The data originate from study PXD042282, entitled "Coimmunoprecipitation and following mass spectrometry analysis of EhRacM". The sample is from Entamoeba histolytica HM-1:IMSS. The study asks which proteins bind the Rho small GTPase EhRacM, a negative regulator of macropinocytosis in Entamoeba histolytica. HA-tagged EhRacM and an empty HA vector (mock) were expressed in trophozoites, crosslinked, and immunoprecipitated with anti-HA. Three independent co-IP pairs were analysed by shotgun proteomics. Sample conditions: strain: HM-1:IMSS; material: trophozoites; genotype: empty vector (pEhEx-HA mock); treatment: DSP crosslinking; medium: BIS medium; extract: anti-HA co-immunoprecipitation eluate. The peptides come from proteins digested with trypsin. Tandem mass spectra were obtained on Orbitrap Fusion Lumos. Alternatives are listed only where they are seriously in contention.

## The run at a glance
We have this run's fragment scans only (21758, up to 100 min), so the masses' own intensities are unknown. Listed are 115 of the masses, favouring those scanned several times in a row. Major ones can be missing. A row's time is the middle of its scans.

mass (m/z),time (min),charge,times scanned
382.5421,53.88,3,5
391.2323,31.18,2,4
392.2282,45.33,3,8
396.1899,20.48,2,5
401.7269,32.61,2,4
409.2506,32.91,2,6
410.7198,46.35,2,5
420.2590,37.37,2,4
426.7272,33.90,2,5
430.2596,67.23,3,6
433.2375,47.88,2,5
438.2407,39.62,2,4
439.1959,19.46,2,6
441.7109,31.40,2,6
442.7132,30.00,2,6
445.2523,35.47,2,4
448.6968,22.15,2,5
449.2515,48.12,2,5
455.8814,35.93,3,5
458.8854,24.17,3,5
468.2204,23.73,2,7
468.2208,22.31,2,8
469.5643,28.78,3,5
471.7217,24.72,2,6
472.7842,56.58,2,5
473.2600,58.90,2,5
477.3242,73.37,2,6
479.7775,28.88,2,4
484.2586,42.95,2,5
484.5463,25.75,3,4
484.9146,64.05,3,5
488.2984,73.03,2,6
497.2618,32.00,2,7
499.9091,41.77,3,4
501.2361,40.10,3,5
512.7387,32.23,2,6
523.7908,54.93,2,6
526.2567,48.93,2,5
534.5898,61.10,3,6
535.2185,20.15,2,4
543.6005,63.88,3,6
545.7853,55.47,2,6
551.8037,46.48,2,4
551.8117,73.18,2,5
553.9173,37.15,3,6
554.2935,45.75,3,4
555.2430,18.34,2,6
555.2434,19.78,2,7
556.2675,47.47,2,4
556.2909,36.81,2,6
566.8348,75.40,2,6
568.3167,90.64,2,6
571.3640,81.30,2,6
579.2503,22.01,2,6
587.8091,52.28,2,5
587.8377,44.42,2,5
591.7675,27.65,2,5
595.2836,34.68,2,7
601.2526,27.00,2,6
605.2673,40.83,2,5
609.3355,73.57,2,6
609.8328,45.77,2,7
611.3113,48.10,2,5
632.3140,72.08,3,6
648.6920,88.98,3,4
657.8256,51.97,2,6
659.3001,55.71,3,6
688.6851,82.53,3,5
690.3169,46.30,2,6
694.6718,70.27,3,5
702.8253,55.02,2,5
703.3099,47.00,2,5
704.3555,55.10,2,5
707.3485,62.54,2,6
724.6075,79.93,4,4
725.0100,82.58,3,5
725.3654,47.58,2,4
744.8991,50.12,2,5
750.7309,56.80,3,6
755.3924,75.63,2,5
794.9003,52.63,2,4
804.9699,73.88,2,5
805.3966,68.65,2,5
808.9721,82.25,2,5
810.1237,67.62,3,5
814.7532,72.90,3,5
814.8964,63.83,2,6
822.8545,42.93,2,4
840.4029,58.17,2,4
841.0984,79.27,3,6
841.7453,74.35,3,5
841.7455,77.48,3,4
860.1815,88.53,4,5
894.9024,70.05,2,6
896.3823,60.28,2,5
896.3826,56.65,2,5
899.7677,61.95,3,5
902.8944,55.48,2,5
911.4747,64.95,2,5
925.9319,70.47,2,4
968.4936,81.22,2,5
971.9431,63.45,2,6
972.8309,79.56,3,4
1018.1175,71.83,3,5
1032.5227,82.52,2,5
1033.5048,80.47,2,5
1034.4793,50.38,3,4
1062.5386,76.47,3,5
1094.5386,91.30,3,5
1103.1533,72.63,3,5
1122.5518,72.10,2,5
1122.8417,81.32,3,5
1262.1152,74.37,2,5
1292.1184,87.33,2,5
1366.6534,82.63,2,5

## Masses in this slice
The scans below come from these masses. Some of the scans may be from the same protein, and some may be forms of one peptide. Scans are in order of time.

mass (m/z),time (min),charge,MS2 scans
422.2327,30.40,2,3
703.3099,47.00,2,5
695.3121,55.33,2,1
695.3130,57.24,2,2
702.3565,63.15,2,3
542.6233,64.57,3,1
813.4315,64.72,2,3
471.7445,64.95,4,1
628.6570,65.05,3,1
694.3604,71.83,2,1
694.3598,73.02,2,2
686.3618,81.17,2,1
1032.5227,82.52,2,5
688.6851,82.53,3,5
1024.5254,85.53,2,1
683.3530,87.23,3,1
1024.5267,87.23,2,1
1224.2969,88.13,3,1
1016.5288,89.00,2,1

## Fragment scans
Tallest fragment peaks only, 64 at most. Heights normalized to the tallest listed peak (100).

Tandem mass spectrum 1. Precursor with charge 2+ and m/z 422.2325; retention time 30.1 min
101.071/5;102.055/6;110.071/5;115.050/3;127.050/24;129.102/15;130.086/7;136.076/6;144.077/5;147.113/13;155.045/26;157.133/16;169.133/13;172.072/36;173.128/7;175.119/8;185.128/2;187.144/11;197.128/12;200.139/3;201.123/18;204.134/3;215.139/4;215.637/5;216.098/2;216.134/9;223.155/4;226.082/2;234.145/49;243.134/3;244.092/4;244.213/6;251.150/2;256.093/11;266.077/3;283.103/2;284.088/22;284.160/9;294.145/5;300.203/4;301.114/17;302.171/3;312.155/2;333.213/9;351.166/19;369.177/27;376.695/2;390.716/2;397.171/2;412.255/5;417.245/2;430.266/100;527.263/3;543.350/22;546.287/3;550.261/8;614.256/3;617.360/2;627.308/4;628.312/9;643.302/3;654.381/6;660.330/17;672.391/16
Suggested sequence: GNELPVSK (99%)
Source protein: pyruvate dehydrogenase (NADP(+)) (EHI_051060, C4LTX6)
Peak assignments:
430.266  y_4
234.145  y_2
172.072  b_2
155.045  b_2-NH3
543.350  y_5
284.088  b_3-NH3
301.114  b_3
672.391  y_6
129.102  y_1-H2O
147.113  y_1
169.133  internal PV-CO
197.128  internal PV
284.160  internal PVS
333.213  y_3
216.134  y_2-H2O
130.086  y_1-NH3
102.055  imm E
654.381  y_6-H2O
144.077  a_2
412.255  y_4-H2O
215.637  y_4 2+
215.139  internal EL-CO
244.092  internal NE
243.134  internal EL
226.082  internal NE-H2O
216.098  internal NE-CO
397.171  b_4-NH3
283.103  b_3-H2O

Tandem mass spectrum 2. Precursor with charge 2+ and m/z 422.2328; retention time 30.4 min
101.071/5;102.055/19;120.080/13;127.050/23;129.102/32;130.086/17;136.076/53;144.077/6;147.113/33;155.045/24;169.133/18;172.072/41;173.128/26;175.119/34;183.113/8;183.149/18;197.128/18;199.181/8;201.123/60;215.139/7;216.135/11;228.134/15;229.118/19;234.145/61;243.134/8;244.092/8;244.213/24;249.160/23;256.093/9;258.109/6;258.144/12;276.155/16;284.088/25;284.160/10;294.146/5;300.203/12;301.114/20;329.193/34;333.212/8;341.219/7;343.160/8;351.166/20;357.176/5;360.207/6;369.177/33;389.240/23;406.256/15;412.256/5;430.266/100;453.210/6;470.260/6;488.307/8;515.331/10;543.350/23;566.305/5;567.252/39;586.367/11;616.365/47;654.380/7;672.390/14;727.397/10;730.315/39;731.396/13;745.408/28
Same precursor as scan 1 and at about the same time. Shared peaks include that scan's b_2, b_3, y_1, y_2, y_3, y_4, y_5 and y_6.
Suggested sequence: GNELPVSK (99%)
Source protein: pyruvate dehydrogenase (NADP(+)) (EHI_051060, C4LTX6)
Peak assignments:
430.266  y_4
234.145  y_2
172.072  b_2
147.113  y_1
129.102  y_1-H2O
284.088  b_3-NH3
155.045  b_2-NH3
543.350  y_5
301.114  b_3
102.055  imm E
130.086  y_1-NH3
672.390  y_6
216.135  y_2-H2O
284.160  internal PVS
333.212  y_3
654.380  y_6-H2O
144.077  a_2
357.176  internal NEL
412.256  y_4-H2O

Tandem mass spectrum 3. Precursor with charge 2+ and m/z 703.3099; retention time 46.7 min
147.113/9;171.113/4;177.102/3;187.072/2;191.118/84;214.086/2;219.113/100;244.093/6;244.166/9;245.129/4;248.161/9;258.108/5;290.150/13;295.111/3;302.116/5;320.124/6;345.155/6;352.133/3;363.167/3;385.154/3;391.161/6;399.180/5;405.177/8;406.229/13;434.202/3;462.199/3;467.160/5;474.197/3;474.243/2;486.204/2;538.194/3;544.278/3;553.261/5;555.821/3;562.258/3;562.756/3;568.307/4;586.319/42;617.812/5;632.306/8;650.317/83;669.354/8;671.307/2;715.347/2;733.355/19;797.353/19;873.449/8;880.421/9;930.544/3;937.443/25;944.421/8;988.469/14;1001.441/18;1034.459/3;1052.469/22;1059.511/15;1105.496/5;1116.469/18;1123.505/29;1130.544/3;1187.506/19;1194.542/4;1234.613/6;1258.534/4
Suggested sequence: FAADGFM(+15.99)PM(+15.99)GTTK (99%)
Source protein: pyruvate dehydrogenase (NADP(+)) (EHI_051060, C4LTX6)
Peak assignments:
219.113  b_2
191.118  a_2
650.317  y_6
586.319  y_6-CH4SO
1123.505  y_11-CH4SO
937.443  y_9-CH4SO
1052.469  y_10-CH4SO
733.355  y_7-CH4SO
1187.506  y_11
797.353  y_7
1001.441  y_9
1116.469  y_10
290.150  b_3
406.229  y_4
147.113  y_1
880.421  y_8-CH4SO
248.161  y_2
944.421  y_8
405.177  b_4
632.306  y_6-H2O
391.161  internal ADGF
320.124  internal DGF
244.093  internal ADG
399.180  y_7 2+
258.108  internal AAD
467.160  internal DGFM(+15.99)
302.116  internal PM(+15.99)G
553.261  y_5
1194.542  y_12-CH4SO
1258.534  y_12
434.202  a_5
462.199  b_5
352.133  internal GFM(+15.99)
295.111  internal FM(+15.99)
671.307  prec-CH4SO 2+
187.072  internal AD

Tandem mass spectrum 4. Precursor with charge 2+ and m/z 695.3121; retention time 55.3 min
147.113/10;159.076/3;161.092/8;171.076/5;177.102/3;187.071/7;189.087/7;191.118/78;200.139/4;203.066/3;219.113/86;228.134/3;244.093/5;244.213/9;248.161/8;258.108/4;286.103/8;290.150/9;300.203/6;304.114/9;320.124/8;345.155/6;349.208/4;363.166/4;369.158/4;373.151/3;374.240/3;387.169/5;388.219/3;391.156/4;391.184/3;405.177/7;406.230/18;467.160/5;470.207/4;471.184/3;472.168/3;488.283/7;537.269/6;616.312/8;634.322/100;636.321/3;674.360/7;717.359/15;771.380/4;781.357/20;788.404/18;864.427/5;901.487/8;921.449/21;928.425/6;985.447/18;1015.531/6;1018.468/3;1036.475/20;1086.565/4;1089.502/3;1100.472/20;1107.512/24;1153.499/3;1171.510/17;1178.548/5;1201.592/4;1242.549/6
Relative to scan 3, the neutral mass is about 16.00 Da lighter. Shared peaks include scan 3's b_2, b_3, b_4, y_1, y_2 and y_4. Shifted by that mass, divided by the ion's charge: that scan's y_5 to 537.269, y_6 to 634.322, y_7 to 781.357, y_7 2+ to 391.184, y_8 to 928.425.
Suggested sequence: FAADGFM(+15.99)PMGTTK (99%)
Source protein: pyruvate dehydrogenase (NADP(+)) (EHI_051060, C4LTX6)
Peak assignments:
634.322  y_6
219.113  b_2
191.118  a_2
1107.512  y_11-CH4SO
921.449  y_9-CH4SO
1036.475  y_10-CH4SO
1100.472  y_10
781.357  y_7
406.230  y_4
985.447  y_9
1171.510  y_11
717.359  y_7-CH4SO
147.113  y_1
290.150  b_3
248.161  y_2
616.312  y_6-H2O
320.124  internal DGF
187.071  internal AD
405.177  b_4
928.425  y_8
1242.549  y_12
537.269  y_5
1178.548  y_12-CH4SO
864.427  y_8-CH4SO
467.160  internal DGFM(+15.99)
244.093  internal ADG
387.169  b_4-H2O
258.108  internal AAD
349.208  y_3
1153.499  y_11-H2O
388.219  y_4-H2O
159.076  internal GT
391.184  y_7 2+

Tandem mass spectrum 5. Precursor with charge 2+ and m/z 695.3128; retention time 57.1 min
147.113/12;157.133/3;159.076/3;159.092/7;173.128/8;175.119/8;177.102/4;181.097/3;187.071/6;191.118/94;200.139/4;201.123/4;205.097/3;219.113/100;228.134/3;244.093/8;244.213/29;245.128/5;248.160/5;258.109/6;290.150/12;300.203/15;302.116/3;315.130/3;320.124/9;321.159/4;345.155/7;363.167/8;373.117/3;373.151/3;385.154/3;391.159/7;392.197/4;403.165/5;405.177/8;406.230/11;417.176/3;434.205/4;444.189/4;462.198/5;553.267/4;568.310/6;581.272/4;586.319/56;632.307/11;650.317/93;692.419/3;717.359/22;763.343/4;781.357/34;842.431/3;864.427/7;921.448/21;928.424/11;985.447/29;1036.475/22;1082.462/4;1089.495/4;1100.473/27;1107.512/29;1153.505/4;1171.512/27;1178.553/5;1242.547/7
Same precursor as scan 4, but 2 min later. A modification may sit on another residue here, which would move the fragments between the two sites. The peaks in common include scan 4's y_2, y_4, y_7, y_8, y_9, y_10, y_11 and y_12.
Suggested sequence: FAADGFMPM(+15.99)GTTK (99%)
Source protein: pyruvate dehydrogenase (NADP(+)) (EHI_051060, C4LTX6)
Peak assignments:
219.113  b_2
191.118  a_2
650.317  y_6
586.319  y_6-CH4SO
781.357  y_7
985.447  y_9
1107.512  y_11-CH4SO
1100.473  y_10
1171.512  y_11
717.359  y_7-CH4SO
1036.475  y_10-CH4SO
921.448  y_9-CH4SO
290.150  b_3
147.113  y_1
928.424  y_8
406.230  y_4
632.307  y_6-H2O
320.124  internal DGF
244.093  internal ADG
405.177  b_4
1242.547  y_12
864.427  y_8-CH4SO
391.159  internal ADGF
187.071  internal AD
258.109  internal AAD
1178.553  y_12-CH4SO
462.198  b_5
248.160  y_2
403.165  internal PM(+15.99)GT
434.205  a_5
553.267  y_5
1153.505  y_11-H2O
1082.462  y_10-H2O
177.102  internal GF-CO
444.189  b_5-H2O
763.343  y_7-H2O
315.130  internal AADG
302.116  internal PM(+15.99)G
159.076  internal GT
205.097  internal GF

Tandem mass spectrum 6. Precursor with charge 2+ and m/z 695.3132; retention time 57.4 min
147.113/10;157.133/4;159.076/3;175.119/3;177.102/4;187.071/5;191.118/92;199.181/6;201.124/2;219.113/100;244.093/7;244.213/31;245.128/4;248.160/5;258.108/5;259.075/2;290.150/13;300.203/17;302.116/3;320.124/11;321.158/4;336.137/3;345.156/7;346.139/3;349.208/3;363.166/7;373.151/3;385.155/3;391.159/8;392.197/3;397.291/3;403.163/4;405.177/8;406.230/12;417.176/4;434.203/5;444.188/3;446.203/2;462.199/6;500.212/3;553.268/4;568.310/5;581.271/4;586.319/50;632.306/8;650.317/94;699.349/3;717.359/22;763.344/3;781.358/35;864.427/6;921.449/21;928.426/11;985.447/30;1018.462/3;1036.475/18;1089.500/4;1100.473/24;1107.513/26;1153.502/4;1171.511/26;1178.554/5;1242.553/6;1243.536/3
The same precursor as scan 5 and at about the same time. The peaks in common include that scan's y_5, y_6, y_7, y_8, y_9, y_10, y_11 and y_12.
Suggested sequence: FAADGFMPM(+15.99)GTTK (99%)
Source protein: pyruvate dehydrogenase (NADP(+)) (EHI_051060, C4LTX6)
Peak assignments:
219.113  b_2
650.317  y_6
191.118  a_2
586.319  y_6-CH4SO
781.358  y_7
985.447  y_9
1171.511  y_11
1107.513  y_11-CH4SO
1100.473  y_10
717.359  y_7-CH4SO
921.449  y_9-CH4SO
1036.475  y_10-CH4SO
290.150  b_3
406.230  y_4
928.426  y_8
320.124  internal DGF
147.113  y_1
405.177  b_4
632.306  y_6-H2O
391.159  internal ADGF
244.093  internal ADG
864.427  y_8-CH4SO
1242.553  y_12
462.199  b_5
187.071  internal AD
434.203  a_5
1178.554  y_12-CH4SO
258.108  internal AAD
248.160  y_2
403.163  internal PM(+15.99)GT
553.268  y_5
1153.502  y_11-H2O
349.208  y_3
444.188  b_5-H2O
302.116  internal PM(+15.99)G
763.344  y_7-H2O
336.137  internal GFM
159.076  internal GT

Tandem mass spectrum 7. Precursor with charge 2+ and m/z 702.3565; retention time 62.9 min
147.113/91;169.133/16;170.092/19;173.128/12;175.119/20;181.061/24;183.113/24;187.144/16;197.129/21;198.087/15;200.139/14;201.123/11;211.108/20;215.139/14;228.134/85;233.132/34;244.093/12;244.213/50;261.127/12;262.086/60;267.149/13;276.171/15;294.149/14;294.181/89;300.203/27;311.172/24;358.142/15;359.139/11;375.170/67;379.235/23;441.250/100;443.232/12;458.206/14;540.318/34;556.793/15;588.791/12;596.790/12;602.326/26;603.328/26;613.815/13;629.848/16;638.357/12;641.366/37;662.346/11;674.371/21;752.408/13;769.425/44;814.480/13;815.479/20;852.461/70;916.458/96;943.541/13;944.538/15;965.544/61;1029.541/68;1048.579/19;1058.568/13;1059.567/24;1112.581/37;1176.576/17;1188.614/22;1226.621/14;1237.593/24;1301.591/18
Suggested sequence: INM(+15.99)IM(+15.99)QTVFFK (99%)
Source protein: pyruvate dehydrogenase (NADP(+)) (EHI_051060, C4LTX6)
Peak assignments:
441.250  y_3
916.458  y_7
147.113  y_1
294.181  y_2
228.134  b_2
852.461  y_7-CH4SO
1029.541  y_8
375.170  b_3
965.544  y_8-CH4SO
262.086  internal NM(+15.99)
769.425  y_6
641.366  y_5
1112.581  y_9-CH4SO
233.132  internal M(+15.99)I-CO
540.318  y_4
311.172  b_3-CH4SO
183.113  internal TV-H2O
211.108  b_2-NH3
1176.576  y_9
556.793  y_9-CH4SO 2+
358.142  b_3-NH3
276.171  y_2-H2O
1226.621  y_10-CH4SO
200.139  a_2
261.127  internal M(+15.99)I
173.128  internal TV-CO
588.791  y_9 2+
201.123  internal TV

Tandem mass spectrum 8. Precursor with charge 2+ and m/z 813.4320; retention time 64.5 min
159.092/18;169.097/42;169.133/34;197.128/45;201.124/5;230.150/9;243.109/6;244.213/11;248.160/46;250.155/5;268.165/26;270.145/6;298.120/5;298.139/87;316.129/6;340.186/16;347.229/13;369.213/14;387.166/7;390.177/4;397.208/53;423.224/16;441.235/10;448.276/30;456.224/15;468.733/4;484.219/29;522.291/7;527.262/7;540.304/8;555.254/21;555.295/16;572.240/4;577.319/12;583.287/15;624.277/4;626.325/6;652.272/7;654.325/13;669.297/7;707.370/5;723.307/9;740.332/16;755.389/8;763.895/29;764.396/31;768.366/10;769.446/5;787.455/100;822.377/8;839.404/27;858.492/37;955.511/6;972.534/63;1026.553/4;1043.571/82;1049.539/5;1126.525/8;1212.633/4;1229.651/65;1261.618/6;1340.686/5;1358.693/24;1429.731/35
Suggested sequence: VPAEWANAPLETVTK (99%)
Source protein: pyruvate dehydrogenase (NADP(+)) (EHI_051060, C4LTX6)
Peak assignments:
787.455  y_7
298.139  internal PAE
1043.571  y_10
1229.651  y_11
972.534  y_9
397.208  b_4
248.160  y_2
197.128  b_2
169.097  internal PA
858.492  y_8
1429.731  y_13
169.133  a_2
764.396  y_14 2+ iso1
448.276  y_4
763.895  y_14 2+
484.219  internal PAEW
839.404  b_8
268.165  b_3
1358.693  y_12
555.254  internal PAEWA
159.092  imm W
340.186  internal PLE
555.295  a_5
583.287  b_5
369.213  a_4
654.325  b_6
347.229  y_3
577.319  y_5
441.235  internal PLET
768.366  b_7
230.150  y_2-H2O
540.304  internal PLETV
755.389  y_14-NH3 2+
822.377  b_8-NH3
522.291  y_10 2+
669.297  internal PAEWAN
387.166  internal AEW
316.129  internal EW
626.325  a_6
955.511  y_9-NH3
1261.618  b_12-H2O
769.446  y_7-H2O
1049.539  b_10
298.120  internal EW-H2O
250.155  b_3-H2O
1340.686  y_12-H2O
201.124  internal TV
1026.553  y_10-NH3
1212.633  y_11-NH3

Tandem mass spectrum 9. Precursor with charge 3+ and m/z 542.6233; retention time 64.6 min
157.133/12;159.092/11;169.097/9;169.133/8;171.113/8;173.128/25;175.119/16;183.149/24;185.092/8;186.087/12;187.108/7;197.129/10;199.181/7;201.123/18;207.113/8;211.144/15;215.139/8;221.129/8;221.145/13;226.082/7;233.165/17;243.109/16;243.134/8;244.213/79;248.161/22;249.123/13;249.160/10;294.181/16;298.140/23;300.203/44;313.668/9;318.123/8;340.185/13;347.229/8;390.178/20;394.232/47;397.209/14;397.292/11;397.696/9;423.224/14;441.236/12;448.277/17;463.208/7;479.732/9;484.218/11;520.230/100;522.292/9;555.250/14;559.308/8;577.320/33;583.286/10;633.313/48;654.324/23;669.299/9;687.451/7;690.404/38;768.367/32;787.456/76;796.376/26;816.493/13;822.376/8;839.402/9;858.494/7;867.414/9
Same neutral mass as scan 8, in a different charge state and at about the same time. Recurring here: scan 8's b_8, y_2, y_3, y_4, y_5, y_7, y_8 and y_10 2+.
Suggested sequence: VPAEWANAPLETVTK (99%)
Source protein: pyruvate dehydrogenase (NADP(+)) (EHI_051060, C4LTX6)
Peak assignments:
787.456  y_7
394.232  y_7 2+
690.404  y_6
577.320  y_5
768.367  b_7
298.140  internal PAE
654.324  b_6
248.161  y_2
448.277  y_4
397.209  b_4
340.185  internal PLE
441.236  internal PLET
484.218  internal PAEW
159.092  imm W
583.286  b_5
197.129  b_2
839.402  b_8
522.292  y_10 2+
669.299  internal PAEWAN
822.376  b_8-NH3
347.229  y_3
169.133  a_2
559.308  y_5-H2O
858.494  y_8
Likely interfering peptide: NQFISTAAYLGQC(+57.02)R [z=3] - y_1 175.119, b_2 243.109, b_3 390.178, y_3 463.208, y_4 520.230, y_5 633.313, y_6 796.376, y_7 867.414

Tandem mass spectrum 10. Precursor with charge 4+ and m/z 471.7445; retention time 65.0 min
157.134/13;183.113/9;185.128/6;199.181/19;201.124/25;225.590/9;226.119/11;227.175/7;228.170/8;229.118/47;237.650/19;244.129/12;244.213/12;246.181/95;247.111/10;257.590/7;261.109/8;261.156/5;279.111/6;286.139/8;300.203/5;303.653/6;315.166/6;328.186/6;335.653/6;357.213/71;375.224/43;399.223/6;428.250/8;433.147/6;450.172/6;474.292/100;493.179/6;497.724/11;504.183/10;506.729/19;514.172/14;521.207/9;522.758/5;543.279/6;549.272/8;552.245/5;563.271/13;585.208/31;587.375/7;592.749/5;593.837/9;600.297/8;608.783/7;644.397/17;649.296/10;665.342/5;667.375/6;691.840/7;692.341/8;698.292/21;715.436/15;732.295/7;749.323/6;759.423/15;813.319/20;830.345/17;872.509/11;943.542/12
Suggested sequence: M(+15.99)NHDAIDKALDGLVEVK (99%)
Source protein: pyruvate dehydrogenase (NADP(+)) (EHI_051060, C4LTX6)
Peak assignments:
474.292  y_4
246.181  y_2
357.213  y_3-H2O
229.118  internal ID
375.224  y_3
585.208  b_5
201.124  internal ID-CO
698.292  b_6
813.319  b_7
506.729  b_9 2+
237.650  y_4 2+
644.397  y_6
759.423  y_7
514.172  b_4
157.134  internal AI-CO
563.271  b_10 2+
244.129  internal DK
943.542  y_9
497.724  b_9-H2O 2+
872.509  y_8
649.296  b_12 2+
521.207  b_5-CH4SO
593.837  y_11 2+
286.139  internal LDG
428.250  internal AIDK
228.170  y_2-H2O
257.590  b_4 2+
587.375  y_5
185.128  internal AI
315.166  internal DKA
749.323  b_7-CH4SO
399.223  internal LDGL
450.172  b_4-CH4SO
328.186  internal VEV

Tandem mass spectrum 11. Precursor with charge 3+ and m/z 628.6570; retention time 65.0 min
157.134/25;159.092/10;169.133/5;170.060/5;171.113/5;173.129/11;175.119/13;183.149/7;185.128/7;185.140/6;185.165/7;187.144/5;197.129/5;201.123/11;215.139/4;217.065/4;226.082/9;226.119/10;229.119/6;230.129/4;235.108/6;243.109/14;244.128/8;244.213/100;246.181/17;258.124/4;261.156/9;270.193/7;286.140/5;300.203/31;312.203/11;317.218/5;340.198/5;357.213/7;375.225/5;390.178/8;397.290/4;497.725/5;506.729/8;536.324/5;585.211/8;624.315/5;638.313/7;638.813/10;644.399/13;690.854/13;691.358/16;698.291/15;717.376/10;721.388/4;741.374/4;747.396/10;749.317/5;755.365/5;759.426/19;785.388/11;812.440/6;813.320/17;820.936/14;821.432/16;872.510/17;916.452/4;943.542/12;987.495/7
Same neutral mass as scan 10, at another charge and at about the same time. The peaks in common include scan 10's b_7, b_9 2+, y_2, y_3, y_6, y_7, y_8 and y_9.
Suggested sequence: M(+15.99)NHDAIDKALDGLVEVK (99%)
Source protein: pyruvate dehydrogenase (NADP(+)) (EHI_051060, C4LTX6)
Peak assignments:
759.426  y_7
246.181  y_2
872.510  y_8
813.320  b_7
698.291  b_6
644.399  y_6
943.542  y_9
585.211  b_5
506.729  b_9 2+
357.213  y_3-H2O
536.324  y_10 2+
286.140  internal LDG
375.225  y_3
749.317  b_7-CH4SO
755.365  b_14 2+
497.725  b_9-H2O 2+

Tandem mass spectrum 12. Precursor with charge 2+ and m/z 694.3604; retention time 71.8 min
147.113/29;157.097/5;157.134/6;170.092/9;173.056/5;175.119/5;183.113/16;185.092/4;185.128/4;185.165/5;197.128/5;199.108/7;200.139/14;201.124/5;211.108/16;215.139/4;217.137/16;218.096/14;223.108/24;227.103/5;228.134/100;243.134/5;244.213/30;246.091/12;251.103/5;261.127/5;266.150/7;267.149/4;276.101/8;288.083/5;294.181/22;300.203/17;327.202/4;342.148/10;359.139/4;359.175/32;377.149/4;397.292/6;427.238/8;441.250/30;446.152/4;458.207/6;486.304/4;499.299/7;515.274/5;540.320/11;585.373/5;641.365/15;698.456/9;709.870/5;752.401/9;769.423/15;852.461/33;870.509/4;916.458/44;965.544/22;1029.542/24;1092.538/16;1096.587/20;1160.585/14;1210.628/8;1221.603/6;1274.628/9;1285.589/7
Compared with scan 7, this peptide measures about 15.99 Da lighter. The peaks in common include scan 7's y_1, y_2, y_3, y_4, y_5, y_6, y_7 and y_8. Moved by the same mass: that scan's b_3 to 359.175, y_9 to 1160.585.
Suggested sequence: INMIM(+15.99)QTVFFK (99%)
Source protein: pyruvate dehydrogenase (NADP(+)) (EHI_051060, C4LTX6)
Peak assignments:
228.134  b_2
916.458  y_7
852.461  y_7-CH4SO
359.175  b_3
441.250  y_3
147.113  y_1
1029.542  y_8
294.181  y_2
965.544  y_8-CH4SO
1096.587  y_9-CH4SO
183.113  internal TV-H2O
211.108  b_2-NH3
769.423  y_6
641.365  y_5
218.096  internal NM-CO
1160.585  y_9
200.139  a_2
246.091  internal NM
540.320  y_4
342.148  b_3-NH3
1274.628  y_10
752.401  y_6-NH3
276.101  internal M(+15.99)Q
1210.628  y_10-CH4SO
201.124  internal TV
515.274  y_8 2+
261.127  internal IM(+15.99)
377.149  internal M(+15.99)QT
359.139  internal M(+15.99)QT-H2O

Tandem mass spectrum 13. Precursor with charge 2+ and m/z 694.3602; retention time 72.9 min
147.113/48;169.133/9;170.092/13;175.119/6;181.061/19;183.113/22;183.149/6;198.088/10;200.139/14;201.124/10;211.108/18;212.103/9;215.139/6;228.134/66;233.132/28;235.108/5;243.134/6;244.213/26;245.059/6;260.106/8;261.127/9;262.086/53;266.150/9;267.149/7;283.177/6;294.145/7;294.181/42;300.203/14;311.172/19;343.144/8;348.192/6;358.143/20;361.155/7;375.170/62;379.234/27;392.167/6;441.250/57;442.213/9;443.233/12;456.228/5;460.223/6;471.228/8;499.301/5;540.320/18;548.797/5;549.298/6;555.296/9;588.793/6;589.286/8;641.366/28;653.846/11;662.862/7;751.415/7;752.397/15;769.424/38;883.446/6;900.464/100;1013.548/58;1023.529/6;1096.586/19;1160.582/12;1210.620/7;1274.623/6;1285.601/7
The same precursor as scan 12. A modification may sit on another residue here, which would move the fragments between the two sites. Recurring here: that scan's y_1, y_2, y_3, y_4, y_5, y_6, y_9 and y_10.
Suggested sequence: INM(+15.99)IMQTVFFK (99%)
Source protein: pyruvate dehydrogenase (NADP(+)) (EHI_051060, C4LTX6)
Peak assignments:
900.464  y_7
228.134  b_2
375.170  b_3
1013.548  y_8
441.250  y_3
262.086  internal NM(+15.99)
147.113  y_1
294.181  y_2
769.424  y_6
233.132  internal M(+15.99)I-CO
641.366  y_5
183.113  internal TV-H2O
358.143  b_3-NH3
311.172  b_3-CH4SO
1096.586  y_9-CH4SO
211.108  b_2-NH3
540.320  y_4
752.397  y_6-NH3
200.139  a_2
1160.582  y_9
201.124  internal TV
261.127  internal M(+15.99)I
555.296  b_5-CH4SO
260.106  internal MQ
471.228  b_4-NH3
343.144  internal MQT-H2O
361.155  internal MQT
751.415  y_6-H2O
348.192  internal TVF
883.446  y_7-NH3
1274.623  y_10
460.223  internal MQTV
392.167  internal M(+15.99)IM

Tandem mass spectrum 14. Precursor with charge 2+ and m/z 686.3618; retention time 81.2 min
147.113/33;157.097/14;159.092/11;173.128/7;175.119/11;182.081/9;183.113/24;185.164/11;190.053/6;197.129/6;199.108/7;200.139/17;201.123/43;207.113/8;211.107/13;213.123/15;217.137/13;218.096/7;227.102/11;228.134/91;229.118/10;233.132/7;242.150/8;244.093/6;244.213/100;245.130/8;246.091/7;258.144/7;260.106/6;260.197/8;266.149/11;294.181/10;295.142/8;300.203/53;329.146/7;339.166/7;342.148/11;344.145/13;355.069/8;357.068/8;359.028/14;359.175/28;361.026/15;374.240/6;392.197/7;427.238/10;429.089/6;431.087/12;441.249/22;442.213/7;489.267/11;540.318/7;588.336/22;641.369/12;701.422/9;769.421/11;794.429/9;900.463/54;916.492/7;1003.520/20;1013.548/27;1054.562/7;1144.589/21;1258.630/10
Compared with scan 13, the neutral mass is about 16.00 Da lighter. Shared peaks include that scan's y_1, y_2, y_3, y_4, y_5, y_6, y_7 and y_8. Moved by the same mass: scan 13's b_3 to 359.175, y_9 to 1144.589, y_10 to 1258.630.
Suggested sequence: INMIMQTVFFK (99%)
Source protein: pyruvate dehydrogenase (NADP(+)) (EHI_051060, C4LTX6)
Peak assignments:
228.134  b_2
900.463  y_7
147.113  y_1
359.175  b_3
1013.548  y_8
441.249  y_3
1144.589  y_9
200.139  a_2
211.107  b_2-NH3
641.369  y_5
342.148  b_3-NH3
769.421  y_6
1258.630  y_10
294.181  y_2
540.318  y_4

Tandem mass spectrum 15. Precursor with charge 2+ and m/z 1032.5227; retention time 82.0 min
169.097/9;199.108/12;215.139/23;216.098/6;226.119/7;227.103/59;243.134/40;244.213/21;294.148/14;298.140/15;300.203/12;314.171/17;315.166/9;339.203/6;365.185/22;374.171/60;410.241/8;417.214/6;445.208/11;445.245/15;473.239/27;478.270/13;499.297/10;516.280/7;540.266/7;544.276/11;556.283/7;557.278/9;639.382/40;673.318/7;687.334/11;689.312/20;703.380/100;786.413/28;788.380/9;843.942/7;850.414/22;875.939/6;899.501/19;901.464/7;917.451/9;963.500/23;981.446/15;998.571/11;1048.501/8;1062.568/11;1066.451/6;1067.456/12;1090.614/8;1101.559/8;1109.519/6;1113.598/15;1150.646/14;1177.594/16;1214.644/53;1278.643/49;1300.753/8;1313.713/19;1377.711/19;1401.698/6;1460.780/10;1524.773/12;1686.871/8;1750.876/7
Suggested sequence: IEAPEFVTDVLM(+15.99)PQLAM(+15.99)K (99%)
Source protein: pyruvate dehydrogenase (NADP(+)) (EHI_051060, C4LTX6)
Peak assignments:
703.380  y_6
374.171  internal PEF
227.103  internal PE
1214.644  y_11-CH4SO
1278.643  y_11
639.382  y_6-CH4SO
243.134  b_2
786.413  y_7-CH4SO
473.239  internal PEFV
215.139  a_2
963.500  y_8
850.414  y_7
365.185  y_3
689.312  internal PEFVTD
1313.713  y_12-CH4SO
899.501  y_8-CH4SO
1377.711  y_12
314.171  b_3
1177.594  y_10
298.140  internal EAP
1113.598  y_10-CH4SO
294.148  y_2
478.270  y_4
199.108  internal PE-CO
1524.773  y_13
687.334  b_6
1062.568  y_9
998.571  y_9-CH4SO
445.208  internal APEF
1460.780  y_13-CH4SO
557.278  internal PQLAM(+15.99)
169.097  internal AP
410.241  internal PQLA
1686.871  y_15-CH4SO
226.119  internal PQ
843.942  y_15-CH4SO 2+
1750.876  y_15
540.266  b_5
339.203  internal PQL
875.939  y_15 2+

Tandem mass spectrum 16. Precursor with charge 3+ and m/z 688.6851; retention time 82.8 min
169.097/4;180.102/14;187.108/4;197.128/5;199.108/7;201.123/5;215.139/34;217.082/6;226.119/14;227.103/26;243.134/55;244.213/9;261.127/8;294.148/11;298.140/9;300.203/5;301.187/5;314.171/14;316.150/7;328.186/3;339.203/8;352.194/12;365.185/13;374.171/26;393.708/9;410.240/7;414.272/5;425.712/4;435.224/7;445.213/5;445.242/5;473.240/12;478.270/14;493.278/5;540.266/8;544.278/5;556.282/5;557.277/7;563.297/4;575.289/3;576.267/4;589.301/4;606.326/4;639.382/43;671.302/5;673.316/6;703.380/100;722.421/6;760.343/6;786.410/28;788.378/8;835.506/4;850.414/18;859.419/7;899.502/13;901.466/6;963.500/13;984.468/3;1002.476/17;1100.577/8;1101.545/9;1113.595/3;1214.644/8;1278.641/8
The same neutral mass as scan 15, at another charge. Shared peaks include that scan's b_5, y_2, y_3, y_4, y_6, y_7, y_8 and y_11.
Suggested sequence: IEAPEFVTDVLM(+15.99)PQLAM(+15.99)K (99%)
Source protein: pyruvate dehydrogenase (NADP(+)) (EHI_051060, C4LTX6)
Peak assignments:
703.380  y_6
243.134  b_2
639.382  y_6-CH4SO
215.139  a_2
786.410  b_7
374.171  internal PEF
227.103  internal PE
850.414  y_7
1002.476  b_9
314.171  b_3
226.119  internal PQ
478.270  y_4
963.500  y_8
365.185  y_3
899.502  y_8-CH4SO
473.240  internal PEFV
352.194  y_6 2+
294.148  y_2
1101.545  b_10
298.140  internal EAP
1214.644  y_11-CH4SO
339.203  internal PQL
261.127  internal LM(+15.99)
1278.641  y_11
540.266  b_5
557.277  internal PQLAM(+15.99)
316.150  internal VTD
410.240  internal PQLA
199.108  internal PE-CO
217.082  internal TD
201.123  internal VT
414.272  y_4-CH4SO
301.187  y_3-CH4SO
169.097  internal AP
606.326  y_5
589.301  y_10 2+
425.712  y_7 2+
328.186  internal DVL
984.468  b_9-H2O
1113.595  y_10-CH4SO

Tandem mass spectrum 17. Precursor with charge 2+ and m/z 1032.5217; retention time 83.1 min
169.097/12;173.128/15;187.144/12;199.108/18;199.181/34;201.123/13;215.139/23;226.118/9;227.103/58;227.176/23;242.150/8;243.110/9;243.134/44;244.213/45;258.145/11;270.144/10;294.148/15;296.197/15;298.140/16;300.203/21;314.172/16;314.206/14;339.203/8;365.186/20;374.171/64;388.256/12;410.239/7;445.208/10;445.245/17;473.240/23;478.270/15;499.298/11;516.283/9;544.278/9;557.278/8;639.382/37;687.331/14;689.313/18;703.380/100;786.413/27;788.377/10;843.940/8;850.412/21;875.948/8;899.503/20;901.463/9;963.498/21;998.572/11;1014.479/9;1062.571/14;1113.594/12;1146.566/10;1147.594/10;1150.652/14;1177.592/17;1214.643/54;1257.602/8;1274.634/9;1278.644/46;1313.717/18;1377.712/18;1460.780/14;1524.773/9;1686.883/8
The same precursor as scan 15. Shared peaks include scan 15's y_7, y_8, y_9, y_10, y_11, y_12, y_13 and y_15 2+.
Suggested sequence: IEAPEFVTDVLM(+15.99)PQLAM(+15.99)K (99%)
Source protein: pyruvate dehydrogenase (NADP(+)) (EHI_051060, C4LTX6)
Peak assignments:
703.380  y_6
374.171  internal PEF
1214.643  b_11
1278.644  y_11
243.134  b_2
639.382  y_6-CH4SO
786.413  b_7
473.240  internal PEFV
215.139  a_2
850.412  y_7
963.498  y_8
365.186  y_3
899.503  y_8-CH4SO
1377.712  y_12
1313.717  y_12-CH4SO
689.313  internal PEFVTD
1177.592  y_10
314.172  b_3
298.140  internal EAP
294.148  y_2
478.270  y_4
687.331  b_6
1062.571  y_9
1460.780  y_13-CH4SO
1113.594  y_10-CH4SO
998.572  y_9-CH4SO
445.208  internal APEF
1524.773  y_13
557.278  internal PQLAM(+15.99)
843.940  y_15-CH4SO 2+
1686.883  y_15-CH4SO
339.203  internal PQL
875.948  y_15 2+
410.239  internal PQLA

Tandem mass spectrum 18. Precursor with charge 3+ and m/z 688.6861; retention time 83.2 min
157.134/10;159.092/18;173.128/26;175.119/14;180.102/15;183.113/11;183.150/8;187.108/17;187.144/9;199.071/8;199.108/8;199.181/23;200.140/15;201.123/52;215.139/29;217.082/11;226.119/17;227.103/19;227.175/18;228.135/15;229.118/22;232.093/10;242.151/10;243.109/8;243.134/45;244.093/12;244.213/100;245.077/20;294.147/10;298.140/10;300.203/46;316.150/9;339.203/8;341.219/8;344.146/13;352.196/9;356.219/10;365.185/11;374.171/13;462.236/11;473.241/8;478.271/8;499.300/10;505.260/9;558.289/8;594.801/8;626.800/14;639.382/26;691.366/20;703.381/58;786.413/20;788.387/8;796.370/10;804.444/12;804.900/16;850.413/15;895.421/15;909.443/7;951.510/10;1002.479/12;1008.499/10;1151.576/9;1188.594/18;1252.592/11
Same precursor as scan 16 and at about the same time. Recurring here: scan 16's b_7, b_9, y_2, y_3, y_4, y_6, y_6 2+ and y_7.
Suggested sequence: IEAPEFVTDVLM(+15.99)PQLAM(+15.99)K (90%)
Source protein: pyruvate dehydrogenase (NADP(+)) (EHI_051060, C4LTX6)
Peak assignments:
703.381  y_6
243.134  b_2
215.139  a_2
639.382  y_6-CH4SO
786.413  b_7
850.413  y_7
374.171  internal PEF
1002.479  b_9
365.185  y_3
294.147  y_2
298.140  internal EAP
352.196  y_6 2+
316.150  internal VTD
473.241  internal PEFV
478.271  y_4
339.203  internal PQL

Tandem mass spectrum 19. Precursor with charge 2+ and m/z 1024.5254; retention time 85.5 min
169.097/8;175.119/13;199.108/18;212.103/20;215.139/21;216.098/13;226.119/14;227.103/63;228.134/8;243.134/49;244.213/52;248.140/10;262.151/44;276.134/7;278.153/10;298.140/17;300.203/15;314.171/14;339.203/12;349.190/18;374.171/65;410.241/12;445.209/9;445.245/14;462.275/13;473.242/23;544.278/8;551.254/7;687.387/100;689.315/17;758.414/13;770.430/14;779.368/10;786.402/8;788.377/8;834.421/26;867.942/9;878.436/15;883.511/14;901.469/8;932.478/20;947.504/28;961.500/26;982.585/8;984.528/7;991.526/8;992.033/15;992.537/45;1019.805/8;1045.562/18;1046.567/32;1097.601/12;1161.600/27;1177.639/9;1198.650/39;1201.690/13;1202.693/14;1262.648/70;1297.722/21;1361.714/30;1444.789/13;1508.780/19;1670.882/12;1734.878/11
Against scan 17, this peptide measures about 15.99 Da lighter. Recurring here: that scan's b_2, b_3 and b_7. Moved by the same mass: that scan's y_2 to 278.153, y_3 to 349.190, y_4 to 462.275, y_6 to 687.387, y_7 to 834.421.
Suggested sequence: IEAPEFVTDVLM(+15.99)PQLAMK (99%)
Source protein: pyruvate dehydrogenase (NADP(+)) (EHI_051060, C4LTX6)
Peak assignments:
687.387  y_6
1262.648  y_11
374.171  internal PEF
243.134  b_2
1198.650  y_11-CH4SO
1046.567  y_9
1361.714  y_12
947.504  y_8
1161.600  y_10
834.421  y_7
473.242  internal PEFV
215.139  a_2
1297.722  y_12-CH4SO
1508.780  y_13
349.190  y_3
298.140  internal EAP
689.315  internal PEFVTD
883.511  y_8-CH4SO
445.245  y_4-NH3
314.171  b_3
462.275  y_4
1444.789  y_13-CH4SO
1097.601  y_10-CH4SO
339.203  internal PQL
410.241  internal PQLA
1670.882  y_15-CH4SO
1734.878  y_15
278.153  y_2
445.209  internal APEF
867.942  y_15 2+
786.402  b_7

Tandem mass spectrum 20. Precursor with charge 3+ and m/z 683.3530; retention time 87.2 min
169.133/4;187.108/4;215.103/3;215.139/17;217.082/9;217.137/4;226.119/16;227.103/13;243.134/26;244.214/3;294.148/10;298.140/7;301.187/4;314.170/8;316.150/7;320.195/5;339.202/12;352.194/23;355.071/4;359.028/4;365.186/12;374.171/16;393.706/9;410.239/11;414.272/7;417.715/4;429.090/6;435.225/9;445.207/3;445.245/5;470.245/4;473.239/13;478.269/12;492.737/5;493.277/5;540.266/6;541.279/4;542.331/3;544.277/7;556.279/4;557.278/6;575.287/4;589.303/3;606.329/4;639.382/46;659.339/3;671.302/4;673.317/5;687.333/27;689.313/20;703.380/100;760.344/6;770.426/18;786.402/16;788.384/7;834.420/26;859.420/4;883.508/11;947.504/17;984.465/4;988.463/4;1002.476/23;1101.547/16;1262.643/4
The same neutral mass as scan 19, in a different charge state, but 2 min later. A modification may sit on another residue here, which would move the fragments between the two sites. The peaks in common include that scan's b_2, b_3, b_7, y_7, y_8 and y_11.
Suggested sequence: IEAPEFVTDVLMPQLAM(+15.99)K (99%)
Source protein: pyruvate dehydrogenase (NADP(+)) (EHI_051060, C4LTX6)
Peak assignments:
703.380  y_6
639.382  y_6-CH4SO
687.333  b_6
243.134  b_2
834.420  y_7
352.194  y_6 2+
1002.476  b_9
689.313  internal PEFVTD
770.426  y_7-CH4SO
947.504  y_8
215.139  a_2
374.171  internal PEF
786.402  b_7
226.119  internal PQ
1101.547  b_10
473.239  internal PEFV
227.103  internal PE
365.186  y_3
339.202  internal PQL
478.269  y_4
883.508  y_8-CH4SO
410.239  internal PQLA
294.148  y_2
217.082  internal TD
314.170  b_3
298.140  internal EAP
316.150  internal VTD
414.272  y_4-CH4SO
557.278  internal PQLAM(+15.99)
540.266  b_5
320.195  y_6-CH4SO 2+
606.329  y_5
187.108  internal DV-CO
301.187  y_3-CH4SO
470.245  internal LMPQ
984.465  b_9-H2O
417.715  y_7 2+
1262.643  y_11
542.331  y_5-CH4SO
445.207  internal APEF
589.303  y_5-NH3
215.103  internal DV
659.339  a_6

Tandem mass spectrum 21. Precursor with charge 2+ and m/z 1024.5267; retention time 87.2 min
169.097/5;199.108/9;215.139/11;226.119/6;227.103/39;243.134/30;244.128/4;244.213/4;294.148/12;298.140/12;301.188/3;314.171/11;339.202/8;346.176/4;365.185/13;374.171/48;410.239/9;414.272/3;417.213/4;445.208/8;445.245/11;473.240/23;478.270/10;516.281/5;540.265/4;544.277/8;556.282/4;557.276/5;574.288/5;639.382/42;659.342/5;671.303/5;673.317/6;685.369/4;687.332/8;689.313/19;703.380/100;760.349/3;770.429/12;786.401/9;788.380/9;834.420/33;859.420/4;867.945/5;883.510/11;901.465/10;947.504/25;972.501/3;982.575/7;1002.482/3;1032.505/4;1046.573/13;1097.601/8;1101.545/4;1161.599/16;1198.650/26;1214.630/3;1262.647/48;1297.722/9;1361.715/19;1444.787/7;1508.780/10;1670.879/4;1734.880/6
Same neutral mass as scan 20, in a different charge state and at about the same time. Shared peaks include that scan's b_10, y_2, y_3, y_4, y_6, y_7, y_8 and y_11.
Suggested sequence: IEAPEFVTDVLMPQLAM(+15.99)K (99%)
Source protein: pyruvate dehydrogenase (NADP(+)) (EHI_051060, C4LTX6)
Peak assignments:
703.380  y_6
374.171  internal PEF
1262.647  y_11
639.382  y_6-CH4SO
227.103  internal PE
834.420  y_7
243.134  b_2
1198.650  y_11-CH4SO
947.504  y_8
473.240  internal PEFV
689.313  internal PEFVTD
1361.715  y_12
1161.599  y_10
1046.573  y_9
365.185  y_3
298.140  internal EAP
294.148  y_2
314.171  b_3
883.510  y_8-CH4SO
215.139  a_2
1508.780  y_13
478.270  y_4
786.401  b_7
1297.722  y_12-CH4SO
410.239  internal PQLA
199.108  internal PE-CO
1097.601  y_10-CH4SO
339.202  internal PQL
687.332  b_6
445.208  internal APEF
982.575  y_9-CH4SO
1444.787  y_13-CH4SO
1734.880  y_15
226.119  internal PQ
557.276  internal PQLAM(+15.99)
867.945  y_15 2+
659.342  a_6
169.097  internal AP
574.288  internal PEFVT
1670.879  y_15-CH4SO
1101.545  b_10
540.265  b_5
301.188  y_3-CH4SO
414.272  y_4-CH4SO
1002.482  b_9
1214.630  b_11

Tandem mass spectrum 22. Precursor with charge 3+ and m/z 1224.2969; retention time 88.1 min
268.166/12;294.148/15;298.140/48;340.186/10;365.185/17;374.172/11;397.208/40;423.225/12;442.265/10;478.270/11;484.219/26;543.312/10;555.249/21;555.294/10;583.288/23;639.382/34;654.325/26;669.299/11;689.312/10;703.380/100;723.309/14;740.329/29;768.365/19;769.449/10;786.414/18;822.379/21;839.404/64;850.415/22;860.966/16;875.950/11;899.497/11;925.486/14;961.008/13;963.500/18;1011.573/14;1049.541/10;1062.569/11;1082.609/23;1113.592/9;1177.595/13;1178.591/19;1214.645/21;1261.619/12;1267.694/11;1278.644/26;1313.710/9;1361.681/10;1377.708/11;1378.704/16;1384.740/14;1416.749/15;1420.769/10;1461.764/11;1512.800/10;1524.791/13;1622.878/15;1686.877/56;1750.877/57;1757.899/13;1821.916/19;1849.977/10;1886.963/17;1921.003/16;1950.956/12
Compared with scan 18, this peptide measures about 1606.83 Da heavier. Shared peaks include scan 18's y_2, y_3, y_4, y_6 and y_7. Shifted by that mass: that scan's b_2 to 1849.977 (b_17 here).
Suggested sequence: VPAEWANAPLETVTKIEAPEFVTDVLM(+15.99)PQLAM(+15.99)K (98%)
Source protein: pyruvate dehydrogenase (NADP(+)) (EHI_051060, C4LTX6)
Peak assignments:
703.380  y_6
839.404  b_8
1750.877  y_15
1686.877  y_15-CH4SO
298.140  internal PAE
397.208  b_4
639.382  y_6-CH4SO
654.325  b_6
1278.644  y_11
484.219  internal PAEW
583.288  b_5
850.415  y_7
1214.645  y_11-CH4SO
822.379  b_8-NH3
1821.916  y_16
1178.591  b_11
768.365  b_7
963.500  y_8
786.414  y_7-CH4SO
1886.963  y_17-CH4SO
365.185  y_3
1378.704  b_13
860.966  b_16 2+
1921.003  b_18
294.148  y_2
1416.749  y_25 2+
1384.740  y_25-CH4SO 2+
925.486  b_17 2+
1524.791  y_13
961.008  b_18 2+
1177.595  y_10
1950.956  y_17
268.166  b_3
1261.619  b_12-H2O
1062.569  y_9
374.172  internal PEF
478.270  y_4
899.497  y_8-CH4SO
669.299  internal PAEWAN
1377.708  y_12
875.950  y_15 2+
340.186  internal PLE
555.294  a_5
1361.681  b_13-NH3
1849.977  b_17
689.312  internal PEFVTD
1049.541  b_10
442.265  internal KIEA
1113.592  y_10-CH4SO
1313.710  y_12-CH4SO

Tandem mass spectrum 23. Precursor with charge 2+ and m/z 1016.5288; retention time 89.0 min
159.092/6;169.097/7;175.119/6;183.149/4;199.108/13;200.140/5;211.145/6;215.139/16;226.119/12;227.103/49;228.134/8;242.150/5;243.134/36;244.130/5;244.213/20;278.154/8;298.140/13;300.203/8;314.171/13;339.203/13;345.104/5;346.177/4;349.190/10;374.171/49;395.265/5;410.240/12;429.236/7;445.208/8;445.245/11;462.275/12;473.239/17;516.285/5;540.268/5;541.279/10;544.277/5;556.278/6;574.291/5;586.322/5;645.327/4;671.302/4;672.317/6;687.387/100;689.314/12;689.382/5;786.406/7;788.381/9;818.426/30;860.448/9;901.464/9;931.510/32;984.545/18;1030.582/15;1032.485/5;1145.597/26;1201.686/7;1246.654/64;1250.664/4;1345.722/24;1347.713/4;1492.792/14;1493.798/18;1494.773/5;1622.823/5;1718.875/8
Compared with scan 19, the neutral mass is about 15.99 Da lighter. The peaks in common include that scan's b_2, b_3, b_7, y_2, y_3, y_4 and y_6. Shifted by that mass: that scan's y_7 to 818.426, y_8 to 931.510, y_9 to 1030.582, y_10 to 1145.597, y_11 to 1246.654.
Suggested sequence: IEAPEFVTDVLMPQLAMK (99%)
Source protein: pyruvate dehydrogenase (NADP(+)) (EHI_051060, C4LTX6)
Peak assignments:
687.387  y_6
1246.654  y_11
374.171  internal PEF
227.103  internal PE
243.134  b_2
931.510  y_8
818.426  y_7
1145.597  y_10
1345.722  y_12
1493.798  y_13 iso1
473.239  internal PEFV
215.139  a_2
1030.582  y_9
1492.792  y_13
199.108  internal PE-CO
314.171  b_3
298.140  internal EAP
339.203  internal PQL
226.119  internal PQ
689.314  internal PEFVTD
462.275  y_4
410.240  internal PQLA
445.245  y_4-NH3
541.279  internal PQLAM
349.190  y_3
445.208  internal APEF
1718.875  y_15
278.154  y_2
786.406  b_7
169.097  internal AP
429.236  internal TDVL
242.150  internal QL
540.268  b_5
574.291  internal PEFVT

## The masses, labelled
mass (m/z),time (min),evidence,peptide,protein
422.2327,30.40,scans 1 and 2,GNELPVSK,pyruvate dehydrogenase (NADP(+)) (C4LTX6)
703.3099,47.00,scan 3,FAADGFM(+15.99)PM(+15.99)GTTK,pyruvate dehydrogenase (NADP(+)) (C4LTX6)
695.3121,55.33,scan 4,FAADGFM(+15.99)PMGTTK,pyruvate dehydrogenase (NADP(+)) (C4LTX6)
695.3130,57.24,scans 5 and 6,FAADGFMPM(+15.99)GTTK,pyruvate dehydrogenase (NADP(+)) (C4LTX6)
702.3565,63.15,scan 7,INM(+15.99)IM(+15.99)QTVFFK,pyruvate dehydrogenase (NADP(+)) (C4LTX6)
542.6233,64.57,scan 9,VPAEWANAPLETVTK,pyruvate dehydrogenase (NADP(+)) (C4LTX6)
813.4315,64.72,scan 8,VPAEWANAPLETVTK,pyruvate dehydrogenase (NADP(+)) (C4LTX6)
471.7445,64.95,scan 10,M(+15.99)NHDAIDKALDGLVEVK,pyruvate dehydrogenase (NADP(+)) (C4LTX6)
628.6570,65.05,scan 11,M(+15.99)NHDAIDKALDGLVEVK,pyruvate dehydrogenase (NADP(+)) (C4LTX6)
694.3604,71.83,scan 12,INMIM(+15.99)QTVFFK,pyruvate dehydrogenase (NADP(+)) (C4LTX6)
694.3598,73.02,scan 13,INM(+15.99)IMQTVFFK,pyruvate dehydrogenase (NADP(+)) (C4LTX6)
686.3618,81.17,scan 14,INMIMQTVFFK,pyruvate dehydrogenase (NADP(+)) (C4LTX6)
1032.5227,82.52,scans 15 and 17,IEAPEFVTDVLM(+15.99)PQLAM(+15.99)K,pyruvate dehydrogenase (NADP(+)) (C4LTX6)
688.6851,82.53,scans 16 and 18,IEAPEFVTDVLM(+15.99)PQLAM(+15.99)K,pyruvate dehydrogenase (NADP(+)) (C4LTX6)
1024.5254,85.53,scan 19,IEAPEFVTDVLM(+15.99)PQLAMK,pyruvate dehydrogenase (NADP(+)) (C4LTX6)
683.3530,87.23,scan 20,IEAPEFVTDVLMPQLAM(+15.99)K,pyruvate dehydrogenase (NADP(+)) (C4LTX6)
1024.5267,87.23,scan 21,IEAPEFVTDVLMPQLAM(+15.99)K,pyruvate dehydrogenase (NADP(+)) (C4LTX6)
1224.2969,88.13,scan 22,VPAEWANAPLETVTKIEAPEFVTDVLM(+15.99)PQLAM(+15.99)K,pyruvate dehydrogenase (NADP(+)) (C4LTX6)
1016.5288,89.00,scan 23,IEAPEFVTDVLMPQLAMK,pyruvate dehydrogenase (NADP(+)) (C4LTX6)

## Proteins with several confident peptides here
- Scans 1, 2, 3, 4, 5, 6, 7, 8, 9, 10, 11, 12, 13, 14, 15, 16, 17, 18, 19, 20, 21, 22 and 23: 7 peptides of pyruvate dehydrogenase (NADP(+)) (EHI_051060, C4LTX6). These scans cover residues 553-563 and 595-665 of its 1162 residues.